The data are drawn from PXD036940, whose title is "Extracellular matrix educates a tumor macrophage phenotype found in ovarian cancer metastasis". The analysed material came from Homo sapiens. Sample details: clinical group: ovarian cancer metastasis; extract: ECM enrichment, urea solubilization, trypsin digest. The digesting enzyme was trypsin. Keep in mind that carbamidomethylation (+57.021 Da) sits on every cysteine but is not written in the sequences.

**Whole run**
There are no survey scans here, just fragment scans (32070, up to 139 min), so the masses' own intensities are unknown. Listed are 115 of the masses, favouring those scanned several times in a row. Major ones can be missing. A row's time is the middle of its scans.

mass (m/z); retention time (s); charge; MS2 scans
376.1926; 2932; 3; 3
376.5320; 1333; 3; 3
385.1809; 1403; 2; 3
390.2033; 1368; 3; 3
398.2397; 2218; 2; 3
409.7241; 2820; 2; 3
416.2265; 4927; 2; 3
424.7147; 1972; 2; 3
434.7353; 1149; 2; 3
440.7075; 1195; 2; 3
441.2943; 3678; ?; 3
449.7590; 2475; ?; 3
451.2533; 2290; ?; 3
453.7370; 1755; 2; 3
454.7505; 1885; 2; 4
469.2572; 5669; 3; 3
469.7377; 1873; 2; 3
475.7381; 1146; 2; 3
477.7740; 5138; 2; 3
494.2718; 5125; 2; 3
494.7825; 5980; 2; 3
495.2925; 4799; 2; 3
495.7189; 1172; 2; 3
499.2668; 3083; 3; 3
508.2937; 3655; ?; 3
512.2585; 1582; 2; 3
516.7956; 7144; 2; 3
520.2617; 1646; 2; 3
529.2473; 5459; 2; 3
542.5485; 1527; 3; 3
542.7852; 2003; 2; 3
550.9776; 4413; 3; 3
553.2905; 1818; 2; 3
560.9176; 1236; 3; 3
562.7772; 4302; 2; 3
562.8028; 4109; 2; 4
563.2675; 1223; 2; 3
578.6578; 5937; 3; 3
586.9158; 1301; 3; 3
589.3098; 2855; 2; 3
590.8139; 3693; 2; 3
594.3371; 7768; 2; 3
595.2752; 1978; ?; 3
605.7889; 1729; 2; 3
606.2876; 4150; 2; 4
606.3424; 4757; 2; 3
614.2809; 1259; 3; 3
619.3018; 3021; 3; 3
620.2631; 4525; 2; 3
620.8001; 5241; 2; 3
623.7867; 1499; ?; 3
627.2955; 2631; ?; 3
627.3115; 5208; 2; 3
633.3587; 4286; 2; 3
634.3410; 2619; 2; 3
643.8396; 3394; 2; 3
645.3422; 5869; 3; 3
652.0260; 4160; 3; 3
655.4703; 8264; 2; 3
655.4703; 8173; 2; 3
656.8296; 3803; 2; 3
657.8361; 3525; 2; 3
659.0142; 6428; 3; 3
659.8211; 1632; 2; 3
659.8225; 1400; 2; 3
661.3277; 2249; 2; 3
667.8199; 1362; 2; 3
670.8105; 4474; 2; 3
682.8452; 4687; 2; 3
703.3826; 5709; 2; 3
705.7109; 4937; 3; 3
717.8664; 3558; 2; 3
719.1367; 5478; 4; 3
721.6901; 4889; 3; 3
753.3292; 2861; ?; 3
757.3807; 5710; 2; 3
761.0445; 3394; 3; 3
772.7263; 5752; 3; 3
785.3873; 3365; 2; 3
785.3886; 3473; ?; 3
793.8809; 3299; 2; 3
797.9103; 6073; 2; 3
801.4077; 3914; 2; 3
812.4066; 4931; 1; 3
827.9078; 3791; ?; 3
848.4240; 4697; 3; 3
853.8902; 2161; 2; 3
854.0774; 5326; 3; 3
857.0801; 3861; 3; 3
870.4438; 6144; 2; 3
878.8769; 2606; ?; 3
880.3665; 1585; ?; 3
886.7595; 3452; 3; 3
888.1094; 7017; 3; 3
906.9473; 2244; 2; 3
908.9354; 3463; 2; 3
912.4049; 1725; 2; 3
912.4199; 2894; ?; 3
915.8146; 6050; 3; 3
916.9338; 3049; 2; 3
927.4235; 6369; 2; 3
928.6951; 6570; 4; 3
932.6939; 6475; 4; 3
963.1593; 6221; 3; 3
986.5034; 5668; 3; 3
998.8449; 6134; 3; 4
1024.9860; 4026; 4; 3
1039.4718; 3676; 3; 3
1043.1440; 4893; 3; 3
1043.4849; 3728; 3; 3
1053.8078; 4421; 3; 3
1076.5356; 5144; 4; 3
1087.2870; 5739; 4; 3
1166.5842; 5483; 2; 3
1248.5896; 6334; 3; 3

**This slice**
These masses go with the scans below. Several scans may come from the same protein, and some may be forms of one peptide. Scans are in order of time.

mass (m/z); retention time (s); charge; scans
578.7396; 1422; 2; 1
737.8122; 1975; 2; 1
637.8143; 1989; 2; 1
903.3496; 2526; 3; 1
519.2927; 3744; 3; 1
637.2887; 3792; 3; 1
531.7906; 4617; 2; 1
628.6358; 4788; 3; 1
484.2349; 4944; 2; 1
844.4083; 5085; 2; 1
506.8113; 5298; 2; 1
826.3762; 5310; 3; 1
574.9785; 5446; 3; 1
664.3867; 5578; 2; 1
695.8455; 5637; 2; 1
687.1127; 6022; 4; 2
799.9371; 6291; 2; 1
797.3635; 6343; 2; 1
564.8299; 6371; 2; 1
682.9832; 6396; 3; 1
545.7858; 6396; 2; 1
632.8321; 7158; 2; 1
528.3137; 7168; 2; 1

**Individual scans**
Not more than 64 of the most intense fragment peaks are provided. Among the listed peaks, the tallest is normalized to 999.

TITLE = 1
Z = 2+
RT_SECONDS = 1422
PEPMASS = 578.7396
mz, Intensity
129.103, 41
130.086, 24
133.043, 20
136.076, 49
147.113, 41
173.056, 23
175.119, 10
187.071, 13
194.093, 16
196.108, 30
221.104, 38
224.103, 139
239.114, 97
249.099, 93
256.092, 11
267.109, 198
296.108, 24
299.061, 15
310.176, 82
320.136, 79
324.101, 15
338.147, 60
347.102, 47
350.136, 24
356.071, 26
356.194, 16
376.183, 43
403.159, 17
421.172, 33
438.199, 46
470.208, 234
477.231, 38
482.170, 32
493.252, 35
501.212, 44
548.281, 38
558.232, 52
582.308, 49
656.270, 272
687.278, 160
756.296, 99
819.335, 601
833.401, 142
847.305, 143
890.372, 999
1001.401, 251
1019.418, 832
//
Assignment: HEAYGECYK [99%]
Explained peaks: 147.11: y1; 310.18: y2; 470.21: y3; 656.27: y5; 819.34: y6; 890.37: y7; 1019.42: y8; 267.11: b2; 338.15: b3; 501.21: b4; 558.23: b5; 687.28: b6; 847.31: b7; 129.10: y1-H2O; 130.09: y1-NH3; 1001.40: y8-H2O; 249.10: b2-H2O; 320.14: b3-H2O; 239.11: a2; 187.07: internal GE; 296.11: internal CY-CO; 324.10: internal CY; 347.10: internal GEC; 350.14: internal YGE; 421.17: internal EAYG; 133.04: Imm-C(cam); 136.08: Imm-Y

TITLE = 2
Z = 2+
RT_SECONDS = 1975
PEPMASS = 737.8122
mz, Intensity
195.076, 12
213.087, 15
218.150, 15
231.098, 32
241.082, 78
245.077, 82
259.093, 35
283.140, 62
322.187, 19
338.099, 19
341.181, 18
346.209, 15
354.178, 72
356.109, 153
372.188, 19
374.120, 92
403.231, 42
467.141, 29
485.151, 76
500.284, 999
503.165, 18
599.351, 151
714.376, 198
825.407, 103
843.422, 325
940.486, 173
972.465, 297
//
Assignment: EEDEEEDVPGQAK [99%]
Explained peaks: 218.15: y2; 346.21: y3; 403.23: y4; 500.28: y5; 599.35: y6; 714.38: y7; 843.42: y8; 972.47: y9; 259.09: b2; 374.12: b3; 503.17: b4; 825.41: y8-H2O; 241.08: b2-H2O; 356.11: b3-H2O; 485.15: b4-H2O; 231.10: a2; 245.08: internal ED; 283.14: internal PGQ; 354.18: internal PGQA

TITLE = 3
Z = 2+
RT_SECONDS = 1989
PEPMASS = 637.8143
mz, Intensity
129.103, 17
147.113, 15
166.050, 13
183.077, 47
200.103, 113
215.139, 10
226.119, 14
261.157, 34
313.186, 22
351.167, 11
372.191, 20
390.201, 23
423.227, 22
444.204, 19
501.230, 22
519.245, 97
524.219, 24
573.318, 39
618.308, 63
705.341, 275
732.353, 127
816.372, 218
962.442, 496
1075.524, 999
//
Assignment: AQLEQSVEENK [99%]
Explained peaks: 147.11: y1; 261.16: y2; 390.20: y3; 519.25: y4; 618.31: y5; 705.34: y6; 962.44: y8; 1075.52: y9; 200.10: b2; 313.19: b3; 129.10: y1-H2O; 372.19: y3-H2O; 501.23: y4-H2O; 816.37: y7-NH3; 183.08: b2-NH3

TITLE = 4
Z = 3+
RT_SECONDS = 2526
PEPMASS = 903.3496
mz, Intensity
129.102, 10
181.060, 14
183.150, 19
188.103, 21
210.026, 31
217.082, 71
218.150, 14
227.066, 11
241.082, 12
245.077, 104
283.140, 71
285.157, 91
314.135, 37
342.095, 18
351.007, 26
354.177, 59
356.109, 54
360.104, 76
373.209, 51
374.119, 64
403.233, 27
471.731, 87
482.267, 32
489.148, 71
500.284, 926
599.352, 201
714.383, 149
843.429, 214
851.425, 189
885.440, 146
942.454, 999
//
Against scan 2, the neutral mass is about 1233.42 Da heavier. Recurring here: scan 2's y2, y4, y5, y6, y7 and y8.
Assignment: DEDEEDEEDKEEDEEEDVPGQAK [90%]
Explained peaks: 218.15: y2; 403.23: y4; 500.28: y5; 599.35: y6; 714.38: y7; 843.43: y8; 245.08: b2; 360.10: b3; 489.15: b4; 129.10: y1-H2O; 227.07: b2-H2O; 342.10: b3-H2O; 217.08: a2; 283.14: internal PGQ; 354.18: internal PGQA; 356.11: internal EDE-H2O; 374.12: internal EDE

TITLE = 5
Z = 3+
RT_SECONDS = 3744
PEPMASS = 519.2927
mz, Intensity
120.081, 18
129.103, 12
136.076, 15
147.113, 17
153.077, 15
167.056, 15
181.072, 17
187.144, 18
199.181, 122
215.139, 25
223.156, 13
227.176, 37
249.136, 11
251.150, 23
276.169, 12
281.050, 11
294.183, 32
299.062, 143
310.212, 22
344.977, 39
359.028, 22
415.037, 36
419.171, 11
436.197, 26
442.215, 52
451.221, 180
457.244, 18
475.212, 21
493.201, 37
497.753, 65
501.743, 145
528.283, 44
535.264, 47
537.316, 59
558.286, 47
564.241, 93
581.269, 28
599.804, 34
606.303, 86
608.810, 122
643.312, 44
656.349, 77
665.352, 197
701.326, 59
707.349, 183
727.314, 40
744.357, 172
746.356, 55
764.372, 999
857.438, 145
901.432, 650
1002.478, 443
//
Assignment: LILTLTHGTAVCTR [99%]
Explained peaks: 276.17: y2; 436.20: y3; 535.26: y4; 606.30: y5; 707.35: y6; 764.37: y7; 901.43: y8; 451.22: y8^2; 1002.48: y9; 501.74: y9^2; 558.29: y10^2; 608.81: y11^2; 665.35: y12^2; 227.18: b2; 419.17: y3-NH3; 746.36: y7-H2O; 442.22: y8-H2O^2; 599.80: y11-H2O^2; 656.35: y12-H2O^2; 199.18: a2; 187.14: internal LT-CO; 215.14: internal LT

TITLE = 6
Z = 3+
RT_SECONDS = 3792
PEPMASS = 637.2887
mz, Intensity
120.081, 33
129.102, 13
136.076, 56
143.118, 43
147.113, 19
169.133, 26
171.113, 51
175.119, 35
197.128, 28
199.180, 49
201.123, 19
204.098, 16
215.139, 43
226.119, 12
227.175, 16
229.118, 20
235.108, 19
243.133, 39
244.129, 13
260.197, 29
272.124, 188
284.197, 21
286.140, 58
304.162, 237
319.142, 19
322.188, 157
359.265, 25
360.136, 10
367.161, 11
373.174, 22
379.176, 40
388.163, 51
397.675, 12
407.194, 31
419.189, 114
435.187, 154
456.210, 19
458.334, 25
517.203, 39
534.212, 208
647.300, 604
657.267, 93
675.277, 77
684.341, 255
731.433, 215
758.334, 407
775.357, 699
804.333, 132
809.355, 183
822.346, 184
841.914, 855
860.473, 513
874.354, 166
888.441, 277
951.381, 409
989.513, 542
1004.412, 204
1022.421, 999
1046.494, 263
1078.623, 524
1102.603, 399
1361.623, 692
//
Assignment: YSHEGTFEAIQLDDER [99%]
Explained peaks: 175.12: y1; 304.16: y2; 419.19: y3; 534.21: y4; 647.30: y5; 775.36: y6; 888.44: y7; 388.16: b3; 517.20: b4; 675.28: b6; 822.35: b7; 951.38: b8; 1022.42: b9; 758.33: y6-NH3; 379.18: y6-H2O^2; 657.27: b6-H2O; 804.33: b7-H2O; 1004.41: b9-H2O; 201.12: internal LD-CO; 229.12: internal LD; 435.19: internal EGTF; 120.08: Imm-F; 136.08: Imm-Y

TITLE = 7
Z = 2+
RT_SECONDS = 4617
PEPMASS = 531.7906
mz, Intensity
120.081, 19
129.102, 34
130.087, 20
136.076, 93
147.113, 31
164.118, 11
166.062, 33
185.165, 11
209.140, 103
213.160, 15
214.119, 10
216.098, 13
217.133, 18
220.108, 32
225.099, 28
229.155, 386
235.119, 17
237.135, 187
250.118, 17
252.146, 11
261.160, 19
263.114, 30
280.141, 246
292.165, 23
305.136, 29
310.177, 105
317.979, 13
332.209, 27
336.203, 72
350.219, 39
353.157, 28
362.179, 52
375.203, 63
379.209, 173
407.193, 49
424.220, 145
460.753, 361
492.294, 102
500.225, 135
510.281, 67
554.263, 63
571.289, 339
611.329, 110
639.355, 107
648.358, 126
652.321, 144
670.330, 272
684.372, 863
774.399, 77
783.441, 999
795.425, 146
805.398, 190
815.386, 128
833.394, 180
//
Assignment: [Carbamyl]-VHVIFNYK [90%]
Explained peaks: 147.11: y1; 310.18: y2; 424.22: y3; 571.29: y4; 684.37: y5; 783.44: y6; 460.75: y7^2; 280.14: b2; 379.21: b3; 492.29: b4; 129.10: y1-H2O; 130.09: y1-NH3; 292.17: y2-H2O; 407.19: y3-NH3; 554.26: y4-NH3; 252.15: a2; 185.17: internal VI-CO; 209.14: internal HV-CO; 213.16: internal VI; 237.14: internal HV; 261.16: internal IF; 350.22: internal HVI; 375.20: internal IFN; 120.08: Imm-F; 136.08: Imm-Y

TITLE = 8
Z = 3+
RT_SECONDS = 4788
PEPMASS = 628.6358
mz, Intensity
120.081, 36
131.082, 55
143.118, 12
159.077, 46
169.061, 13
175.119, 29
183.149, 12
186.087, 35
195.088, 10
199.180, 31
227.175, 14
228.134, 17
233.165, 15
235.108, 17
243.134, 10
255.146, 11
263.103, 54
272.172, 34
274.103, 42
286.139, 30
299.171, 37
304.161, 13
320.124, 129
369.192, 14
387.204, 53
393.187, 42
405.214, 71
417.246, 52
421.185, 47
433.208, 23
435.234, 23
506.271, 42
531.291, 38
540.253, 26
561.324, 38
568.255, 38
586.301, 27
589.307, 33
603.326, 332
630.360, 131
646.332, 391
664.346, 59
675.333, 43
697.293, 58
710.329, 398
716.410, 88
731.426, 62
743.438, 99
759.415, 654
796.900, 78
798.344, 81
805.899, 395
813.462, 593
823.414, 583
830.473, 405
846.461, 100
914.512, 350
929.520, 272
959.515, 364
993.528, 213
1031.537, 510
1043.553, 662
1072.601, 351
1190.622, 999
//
Assignment: SADPEGHFETPIWIER [99%]
Explained peaks: 175.12: y1; 304.16: y2; 417.25: y3; 603.33: y4; 716.41: y5; 813.46: y6; 914.51: y7; 1043.55: y8; 1190.62: y9; 664.35: y10^2; 805.90: y13^2; 159.08: b2; 274.10: b3; 586.30: y4-NH3; 796.90: y13-H2O^2; 131.08: a2; 195.09: internal GH; 243.13: internal IE; 421.19: internal PEGH; 568.26: internal PEGHF; 697.29: internal PEGHFE; 120.08: Imm-F

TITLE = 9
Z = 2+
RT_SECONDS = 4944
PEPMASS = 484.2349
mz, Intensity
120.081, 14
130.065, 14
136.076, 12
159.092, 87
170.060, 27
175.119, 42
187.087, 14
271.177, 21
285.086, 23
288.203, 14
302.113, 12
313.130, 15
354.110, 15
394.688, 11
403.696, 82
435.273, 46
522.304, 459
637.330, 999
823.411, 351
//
Assignment: GSWDSFLR [99%]
Explained peaks: 175.12: y1; 288.20: y2; 435.27: y3; 522.30: y4; 637.33: y5; 823.41: y6; 271.18: y2-NH3; 403.70: y6-NH3^2; 313.13: b3-H2O; 302.11: internal WD; 120.08: Imm-F; 159.09: Imm-W

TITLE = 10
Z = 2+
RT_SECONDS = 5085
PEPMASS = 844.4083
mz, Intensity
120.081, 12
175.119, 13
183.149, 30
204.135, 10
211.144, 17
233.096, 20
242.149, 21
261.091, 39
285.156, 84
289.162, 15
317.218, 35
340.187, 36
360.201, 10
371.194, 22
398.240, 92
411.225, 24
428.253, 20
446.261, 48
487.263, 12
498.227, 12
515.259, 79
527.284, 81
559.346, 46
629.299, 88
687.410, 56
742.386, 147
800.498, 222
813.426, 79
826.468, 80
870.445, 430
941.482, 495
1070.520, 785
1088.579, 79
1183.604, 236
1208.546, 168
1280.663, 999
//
Assignment: EMFPIEAGAINPENR [99%]
Explained peaks: 175.12: y1; 289.16: y2; 515.26: y4; 629.30: y5; 742.39: y6; 813.43: y7; 870.45: y8; 941.48: y9; 1070.52: y10; 1183.60: y11; 1280.66: y12; 261.09: b2; 498.23: y4-NH3; 233.10: a2; 183.15: internal PI-CO; 211.14: internal PI; 242.15: internal GAI; 340.19: internal PIE; 371.19: internal IEAG; 411.23: internal PIEA; 120.08: Imm-F

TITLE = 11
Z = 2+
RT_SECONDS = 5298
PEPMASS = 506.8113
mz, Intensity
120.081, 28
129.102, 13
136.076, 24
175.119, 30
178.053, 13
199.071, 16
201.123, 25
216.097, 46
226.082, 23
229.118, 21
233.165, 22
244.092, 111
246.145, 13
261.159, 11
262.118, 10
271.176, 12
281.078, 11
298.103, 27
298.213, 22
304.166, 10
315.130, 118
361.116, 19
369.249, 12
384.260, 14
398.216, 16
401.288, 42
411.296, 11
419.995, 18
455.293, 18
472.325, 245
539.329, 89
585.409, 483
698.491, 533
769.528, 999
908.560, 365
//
Assignment: NEALIALLR [99%]
Explained peaks: 175.12: y1; 401.29: y3; 472.33: y4; 585.41: y5; 698.49: y6; 769.53: y7; 244.09: b2; 315.13: b3; 271.18: y2-NH3; 384.26: y3-NH3; 455.29: y4-NH3; 226.08: b2-H2O; 298.10: b3-NH3; 216.10: a2; 298.21: internal ALI; 369.25: internal ALIA; 411.30: internal LIAL

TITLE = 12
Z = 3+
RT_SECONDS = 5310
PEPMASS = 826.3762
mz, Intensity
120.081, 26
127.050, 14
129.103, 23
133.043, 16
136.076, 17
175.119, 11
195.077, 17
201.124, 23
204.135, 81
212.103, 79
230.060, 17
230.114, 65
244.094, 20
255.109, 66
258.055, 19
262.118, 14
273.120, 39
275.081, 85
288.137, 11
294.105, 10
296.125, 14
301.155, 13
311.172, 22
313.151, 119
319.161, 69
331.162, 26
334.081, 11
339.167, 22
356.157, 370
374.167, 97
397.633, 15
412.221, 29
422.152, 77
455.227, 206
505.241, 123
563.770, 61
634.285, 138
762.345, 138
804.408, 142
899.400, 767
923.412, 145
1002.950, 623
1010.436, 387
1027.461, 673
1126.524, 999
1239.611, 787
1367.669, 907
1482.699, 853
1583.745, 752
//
Assignment: [Carbamyl]-TQTVCNFTDGALVQHQEWDGK [85%]
Explained peaks: 204.14: y2; 319.16: y3; 505.24: y4; 634.29: y5; 762.35: y6; 899.40: y7; 1027.46: y8; 1126.52: y9; 563.77: y9^2; 1239.61: y10; 1367.67: y12; 1482.70: y13; 1583.75: y14; 1002.95: y17^2; 273.12: b2; 374.17: b3; 129.10: y1-H2O; 1010.44: y8-NH3; 255.11: b2-H2O; 356.16: b3-H2O; 455.23: b4-H2O; 201.12: internal TV; 212.10: internal QT-H2O; 230.11: internal QT; 244.09: internal DGA; 262.12: internal NF; 275.08: internal CN; 422.15: internal CNF; 120.08: Imm-F; 133.04: Imm-C(cam)

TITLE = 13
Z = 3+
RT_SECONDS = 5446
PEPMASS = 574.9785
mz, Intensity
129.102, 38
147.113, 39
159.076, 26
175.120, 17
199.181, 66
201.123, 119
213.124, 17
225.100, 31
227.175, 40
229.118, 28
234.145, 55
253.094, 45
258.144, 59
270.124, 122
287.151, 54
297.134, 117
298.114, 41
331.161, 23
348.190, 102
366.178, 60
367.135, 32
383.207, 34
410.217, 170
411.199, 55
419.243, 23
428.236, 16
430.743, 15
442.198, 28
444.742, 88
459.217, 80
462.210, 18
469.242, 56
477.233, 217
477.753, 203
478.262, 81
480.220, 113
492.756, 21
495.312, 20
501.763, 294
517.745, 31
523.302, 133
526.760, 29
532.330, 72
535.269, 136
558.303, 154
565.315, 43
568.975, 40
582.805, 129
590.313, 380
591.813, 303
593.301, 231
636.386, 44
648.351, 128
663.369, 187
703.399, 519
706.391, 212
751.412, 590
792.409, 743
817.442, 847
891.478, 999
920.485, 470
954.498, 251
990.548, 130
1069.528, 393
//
Assignment: QWLILDHNLLENSK [99%]
Explained peaks: 147.11: y1; 234.15: y2; 348.19: y3; 477.23: y4; 590.31: y5; 703.40: y6; 817.44: y7; 954.50: y8; 477.75: y8^2; 1069.53: y9; 535.27: y9^2; 591.81: y10^2; 648.35: y11^2; 428.24: b3; 129.10: y1-H2O; 331.16: y3-NH3; 459.22: y4-H2O; 469.24: y8-NH3^2; 526.76: y9-NH3^2; 582.81: y10-H2O^2; 297.13: b2-H2O; 298.11: b2-NH3; 410.22: b3-H2O; 411.20: b3-NH3; 523.30: b4-H2O; 636.39: b5-H2O; 751.41: b6-H2O; 444.74: b7-H2O^2; 501.76: b8-H2O^2; 558.30: b9-H2O^2; 287.15: a2; 568.98: parent-H2O^3; 199.18: internal LI-CO; 201.12: internal LD-CO; 225.10: internal DH-CO; 227.18: internal LI; 229.12: internal LD; 253.09: internal DH; 366.18: internal LDH; 367.14: internal DHN; 480.22: internal LDHN

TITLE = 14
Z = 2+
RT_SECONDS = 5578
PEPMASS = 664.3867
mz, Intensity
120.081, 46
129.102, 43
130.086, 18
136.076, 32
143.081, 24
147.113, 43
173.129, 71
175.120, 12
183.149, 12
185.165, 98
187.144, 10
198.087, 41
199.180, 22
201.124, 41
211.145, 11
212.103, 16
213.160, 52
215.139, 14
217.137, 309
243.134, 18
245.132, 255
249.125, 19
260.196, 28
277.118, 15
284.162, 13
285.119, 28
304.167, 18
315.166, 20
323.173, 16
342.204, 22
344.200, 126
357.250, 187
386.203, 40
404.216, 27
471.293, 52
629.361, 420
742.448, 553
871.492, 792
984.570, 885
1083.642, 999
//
Assignment: MIVIELGTNPLK [99%]
Explained peaks: 147.11: y1; 260.20: y2; 357.25: y3; 471.29: y4; 629.36: y6; 742.45: y7; 871.49: y8; 984.57: y9; 1083.64: y10; 245.13: b2; 344.20: b3; 129.10: y1-H2O; 130.09: y1-NH3; 217.14: a2; 183.15: internal PL-CO; 185.17: internal IV-CO; 211.15: internal PL; 212.10: internal NP; 213.16: internal IV; 215.14: internal IE-CO; 243.13: internal IE; 342.20: internal VIE; 386.20: internal LGTN

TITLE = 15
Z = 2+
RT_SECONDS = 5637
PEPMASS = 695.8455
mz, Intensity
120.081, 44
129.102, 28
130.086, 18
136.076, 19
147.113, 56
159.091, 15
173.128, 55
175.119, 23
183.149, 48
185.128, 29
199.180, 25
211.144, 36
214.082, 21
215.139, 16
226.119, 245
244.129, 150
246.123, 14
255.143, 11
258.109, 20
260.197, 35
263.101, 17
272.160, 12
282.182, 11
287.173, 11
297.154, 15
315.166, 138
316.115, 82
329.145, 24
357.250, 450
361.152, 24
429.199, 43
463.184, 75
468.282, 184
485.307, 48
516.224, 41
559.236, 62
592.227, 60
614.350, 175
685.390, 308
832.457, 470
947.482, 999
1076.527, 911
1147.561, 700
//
Assignment: [Carbamyl]-SLAEDFAEQPIK [80%]
Explained peaks: 147.11: y1; 260.20: y2; 357.25: y3; 485.31: y4; 614.35: y5; 685.39: y6; 832.46: y7; 947.48: y8; 1076.53: y9; 1147.56: y10; 244.13: b2; 315.17: b3; 559.24: b5; 129.10: y1-H2O; 130.09: y1-NH3; 468.28: y4-NH3; 226.12: b2-H2O; 297.15: b3-H2O; 287.17: a3; 183.15: internal PI-CO; 185.13: internal LA; 211.14: internal PI; 258.11: internal EQ; 263.10: internal DF; 316.12: internal AED; 329.15: internal AEQ; 429.20: internal LAED; 463.18: internal AEDF; 120.08: Imm-F

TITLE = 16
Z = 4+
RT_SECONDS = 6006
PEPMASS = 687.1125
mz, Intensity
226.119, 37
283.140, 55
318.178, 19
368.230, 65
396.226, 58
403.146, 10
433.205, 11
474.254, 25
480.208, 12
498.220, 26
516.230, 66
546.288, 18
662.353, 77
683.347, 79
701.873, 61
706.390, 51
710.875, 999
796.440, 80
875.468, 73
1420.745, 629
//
Assignment: IADTN[Deamidated]ITSIPQGLPPSLTELHLDGNK [90%]
Explained peaks: 318.18: y3; 433.21: y4; 546.29: y5; 683.35: y6; 796.44: y7; 662.35: y12^2; 1420.75: y13; 710.88: y13^2; 474.25: y13^3; 516.23: b5; 701.87: y13-H2O^2; 498.22: b5-H2O; 226.12: internal PQ; 283.14: internal PQG; 396.23: internal IPQG; 403.15: internal ADTN[Deamidated]

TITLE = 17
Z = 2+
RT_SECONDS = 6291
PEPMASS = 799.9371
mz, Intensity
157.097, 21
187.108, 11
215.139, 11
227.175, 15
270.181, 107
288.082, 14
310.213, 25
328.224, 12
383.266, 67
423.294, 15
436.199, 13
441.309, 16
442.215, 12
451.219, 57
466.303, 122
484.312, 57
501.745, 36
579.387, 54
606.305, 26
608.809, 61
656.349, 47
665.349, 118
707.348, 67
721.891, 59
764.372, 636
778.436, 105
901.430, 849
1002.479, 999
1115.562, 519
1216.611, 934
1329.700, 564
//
Compared with scan 5, the neutral mass is about 43.00 Da heavier. Recurring here: that scan's y6, y7, y8, y8^2, y9, y9^2, y11^2 and y12^2. Moved by the same mass: that scan's b2 to 270.18.
Assignment: [Carbamyl]-LILTLTHGTAVCTR [90%]
Explained peaks: 436.20: y3; 606.31: y5; 707.35: y6; 764.37: y7; 901.43: y8; 451.22: y8^2; 1002.48: y9; 501.75: y9^2; 1115.56: y10; 1216.61: y11; 608.81: y11^2; 1329.70: y12; 665.35: y12^2; 721.89: y13^2; 157.10: b1; 270.18: b2; 383.27: b3; 484.31: b4; 442.22: y8-H2O^2; 656.35: y12-H2O^2; 466.30: b4-H2O; 579.39: b5-H2O; 215.14: internal LT; 227.18: internal IL; 310.21: internal ILT-H2O; 328.22: internal ILT; 441.31: internal ILTL

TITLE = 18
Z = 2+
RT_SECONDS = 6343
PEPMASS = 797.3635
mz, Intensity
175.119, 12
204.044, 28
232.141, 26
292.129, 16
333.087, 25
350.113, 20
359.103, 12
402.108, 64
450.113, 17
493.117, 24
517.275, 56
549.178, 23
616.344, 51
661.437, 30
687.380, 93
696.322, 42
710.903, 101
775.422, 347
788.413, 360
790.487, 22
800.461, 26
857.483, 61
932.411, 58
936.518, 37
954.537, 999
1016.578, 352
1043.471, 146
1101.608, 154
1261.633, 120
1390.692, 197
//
Assignment: [Carbamyl]-CECFPGLAVGLDGR [90%]
Explained peaks: 175.12: y1; 232.14: y2; 517.28: y5; 616.34: y6; 687.38: y7; 800.46: y8; 857.48: y9; 954.54: y10; 1101.61: y11; 1261.63: y12; 1390.69: y13; 204.04: b1; 333.09: b2; 493.12: b3

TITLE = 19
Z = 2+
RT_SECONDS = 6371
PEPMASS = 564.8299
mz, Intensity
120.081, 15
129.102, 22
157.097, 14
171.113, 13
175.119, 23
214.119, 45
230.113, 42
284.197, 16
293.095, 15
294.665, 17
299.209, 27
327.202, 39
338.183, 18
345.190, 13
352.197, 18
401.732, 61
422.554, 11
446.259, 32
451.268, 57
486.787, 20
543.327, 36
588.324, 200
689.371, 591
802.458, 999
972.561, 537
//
Assignment: [Carbamyl]-LGILTHLYR [85%]
Explained peaks: 175.12: y1; 338.18: y2; 451.27: y3; 588.32: y4; 294.67: y4^2; 689.37: y5; 345.19: y5^2; 802.46: y6; 401.73: y6^2; 972.56: y8; 486.79: y8^2; 157.10: b1; 214.12: b2; 327.20: b3; 129.10: a1; 299.21: a3; 171.11: internal GI; 284.20: internal GIL; 352.20: internal LTH

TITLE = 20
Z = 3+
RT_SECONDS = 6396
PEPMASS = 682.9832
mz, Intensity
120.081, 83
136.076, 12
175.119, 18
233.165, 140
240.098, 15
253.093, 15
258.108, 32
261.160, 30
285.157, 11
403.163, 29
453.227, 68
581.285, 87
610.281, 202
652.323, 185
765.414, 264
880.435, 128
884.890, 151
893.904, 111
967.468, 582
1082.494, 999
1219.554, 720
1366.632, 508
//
Assignment: FLEQYFHDSDLAQFMR [99%]
Explained peaks: 175.12: y1; 453.23: y3; 581.29: y4; 652.32: y5; 765.41: y6; 880.44: y7; 967.47: y8; 1082.49: y9; 1219.55: y10; 610.28: y10^2; 1366.63: y11; 893.90: y14^2; 261.16: b2; 884.89: y14-H2O^2; 233.17: a2; 240.10: internal EQ-H2O; 253.09: internal HD; 258.11: internal EQ; 120.08: Imm-F; 136.08: Imm-Y

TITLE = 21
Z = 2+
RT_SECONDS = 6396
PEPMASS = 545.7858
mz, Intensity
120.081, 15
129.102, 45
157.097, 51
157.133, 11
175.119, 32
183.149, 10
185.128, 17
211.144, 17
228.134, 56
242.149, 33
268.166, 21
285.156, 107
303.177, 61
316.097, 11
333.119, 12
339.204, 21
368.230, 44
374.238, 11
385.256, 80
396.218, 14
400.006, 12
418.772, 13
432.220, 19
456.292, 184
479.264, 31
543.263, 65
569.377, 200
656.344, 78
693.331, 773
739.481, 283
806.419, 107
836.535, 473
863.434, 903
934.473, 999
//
Assignment: [Carbamyl]-LAGLFNEQR [85%]
Explained peaks: 175.12: y1; 303.18: y2; 432.22: y3; 693.33: y5; 806.42: y6; 863.43: y7; 934.47: y8; 157.10: b1; 228.13: b2; 285.16: b3; 129.10: a1; 242.15: internal AGL; 120.08: Imm-F

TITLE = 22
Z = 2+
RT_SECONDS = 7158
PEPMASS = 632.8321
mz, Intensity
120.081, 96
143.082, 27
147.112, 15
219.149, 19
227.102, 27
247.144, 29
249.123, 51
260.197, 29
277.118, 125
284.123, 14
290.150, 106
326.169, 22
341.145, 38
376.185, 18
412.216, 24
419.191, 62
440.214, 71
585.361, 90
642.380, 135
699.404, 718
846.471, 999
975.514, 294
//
Assignment: [Carbamyl]-VFEFGGPEVLK [85%]
Explained peaks: 147.11: y1; 260.20: y2; 585.36: y5; 642.38: y6; 699.40: y7; 846.47: y8; 975.51: y9; 143.08: b1; 290.15: b2; 419.19: b3; 227.10: internal PE; 249.12: internal FE-CO; 277.12: internal FE; 284.12: internal GPE; 326.17: internal PEV; 341.15: internal GGPE; 120.08: Imm-F

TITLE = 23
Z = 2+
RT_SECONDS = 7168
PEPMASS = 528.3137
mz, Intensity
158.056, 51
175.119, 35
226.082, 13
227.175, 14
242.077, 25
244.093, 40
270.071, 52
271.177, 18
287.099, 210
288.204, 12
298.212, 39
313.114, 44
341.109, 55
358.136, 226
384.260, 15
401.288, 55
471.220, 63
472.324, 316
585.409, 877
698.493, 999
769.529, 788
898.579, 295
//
Against scan 11, this peptide measures about 43.00 Da heavier. The peaks in common include that scan's y1, y3, y4, y5, y6 and y7. Shifted by that mass: that scan's b2 to 287.10, b3 to 358.14.
Assignment: [Carbamyl]-NEALIALLR [85%]
Explained peaks: 175.12: y1; 288.20: y2; 401.29: y3; 472.32: y4; 585.41: y5; 698.49: y6; 769.53: y7; 898.58: y8; 158.06: b1; 287.10: b2; 358.14: b3; 471.22: b4; 271.18: y2-NH3; 384.26: y3-NH3; 270.07: b2-NH3; 341.11: b3-NH3; 227.18: internal LI; 298.21: internal ALI

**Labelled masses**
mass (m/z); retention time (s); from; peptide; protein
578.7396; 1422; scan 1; HEAYGECYK; COL6A2
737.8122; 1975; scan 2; EEDEEEDVPGQAK; CALR
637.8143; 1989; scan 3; AQLEQSVEENK; PPP1R9B
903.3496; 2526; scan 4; DEDEEDEEDKEEDEEEDVPGQAK; CALR
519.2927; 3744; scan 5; LILTLTHGTAVCTR; FABP3
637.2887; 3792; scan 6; YSHEGTFEAIQLDDER; COL6A2
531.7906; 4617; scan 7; [Carbamyl]-VHVIFNYK; CALR
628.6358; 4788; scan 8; SADPEGHFETPIWIER; GANAB
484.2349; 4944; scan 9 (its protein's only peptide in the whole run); GSWDSFLR; GNB4 (rests on one peptide)
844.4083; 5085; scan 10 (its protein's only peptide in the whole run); EMFPIEAGAINPENR; NCF1B (or a close relative) (rests on one peptide)
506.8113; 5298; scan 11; NEALIALLR; LCP1
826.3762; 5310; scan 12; [Carbamyl]-TQTVCNFTDGALVQHQEWDGK; FABP5 (or a close relative)
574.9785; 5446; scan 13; QWLILDHNLLENSK; LUM
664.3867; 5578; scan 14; MIVIELGTNPLK; DCN
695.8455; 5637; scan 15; [Carbamyl]-SLAEDFAEQPIK (uncertain); HYOU1, if the peptide is right
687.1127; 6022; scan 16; IADTN[Deamidated]ITSIPQGLPPSLTELHLDGNK; DCN
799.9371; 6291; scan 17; [Carbamyl]-LILTLTHGTAVCTR; FABP3
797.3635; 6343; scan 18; [Carbamyl]-CECFPGLAVGLDGR; FBN1
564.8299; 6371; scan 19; [Carbamyl]-LGILTHLYR; NAGK
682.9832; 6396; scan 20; FLEQYFHDSDLAQFMR; TPP1
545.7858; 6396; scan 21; [Carbamyl]-LAGLFNEQR; HYOU1
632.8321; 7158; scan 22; [Carbamyl]-VFEFGGPEVLK; CRYZ
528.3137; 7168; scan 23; [Carbamyl]-NEALIALLR; LCP1

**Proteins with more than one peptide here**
- Scans 1 and 6: 2 peptides of Collagen alpha-2(VI) chain (COL6A2, P12110). These scans cover residues 240-248 and 665-680 of its 1019 residues.
- Scans 2, 4 and 7: 3 peptides of Calreticulin (CALR, P27797). These scans cover residues 144-151 and 392-414 of its 417 residues.
- Scans 14 and 16: 2 peptides of Decorin (DCN, P07585). These scans cover residues 176-187 and 207-232 of its 359 residues.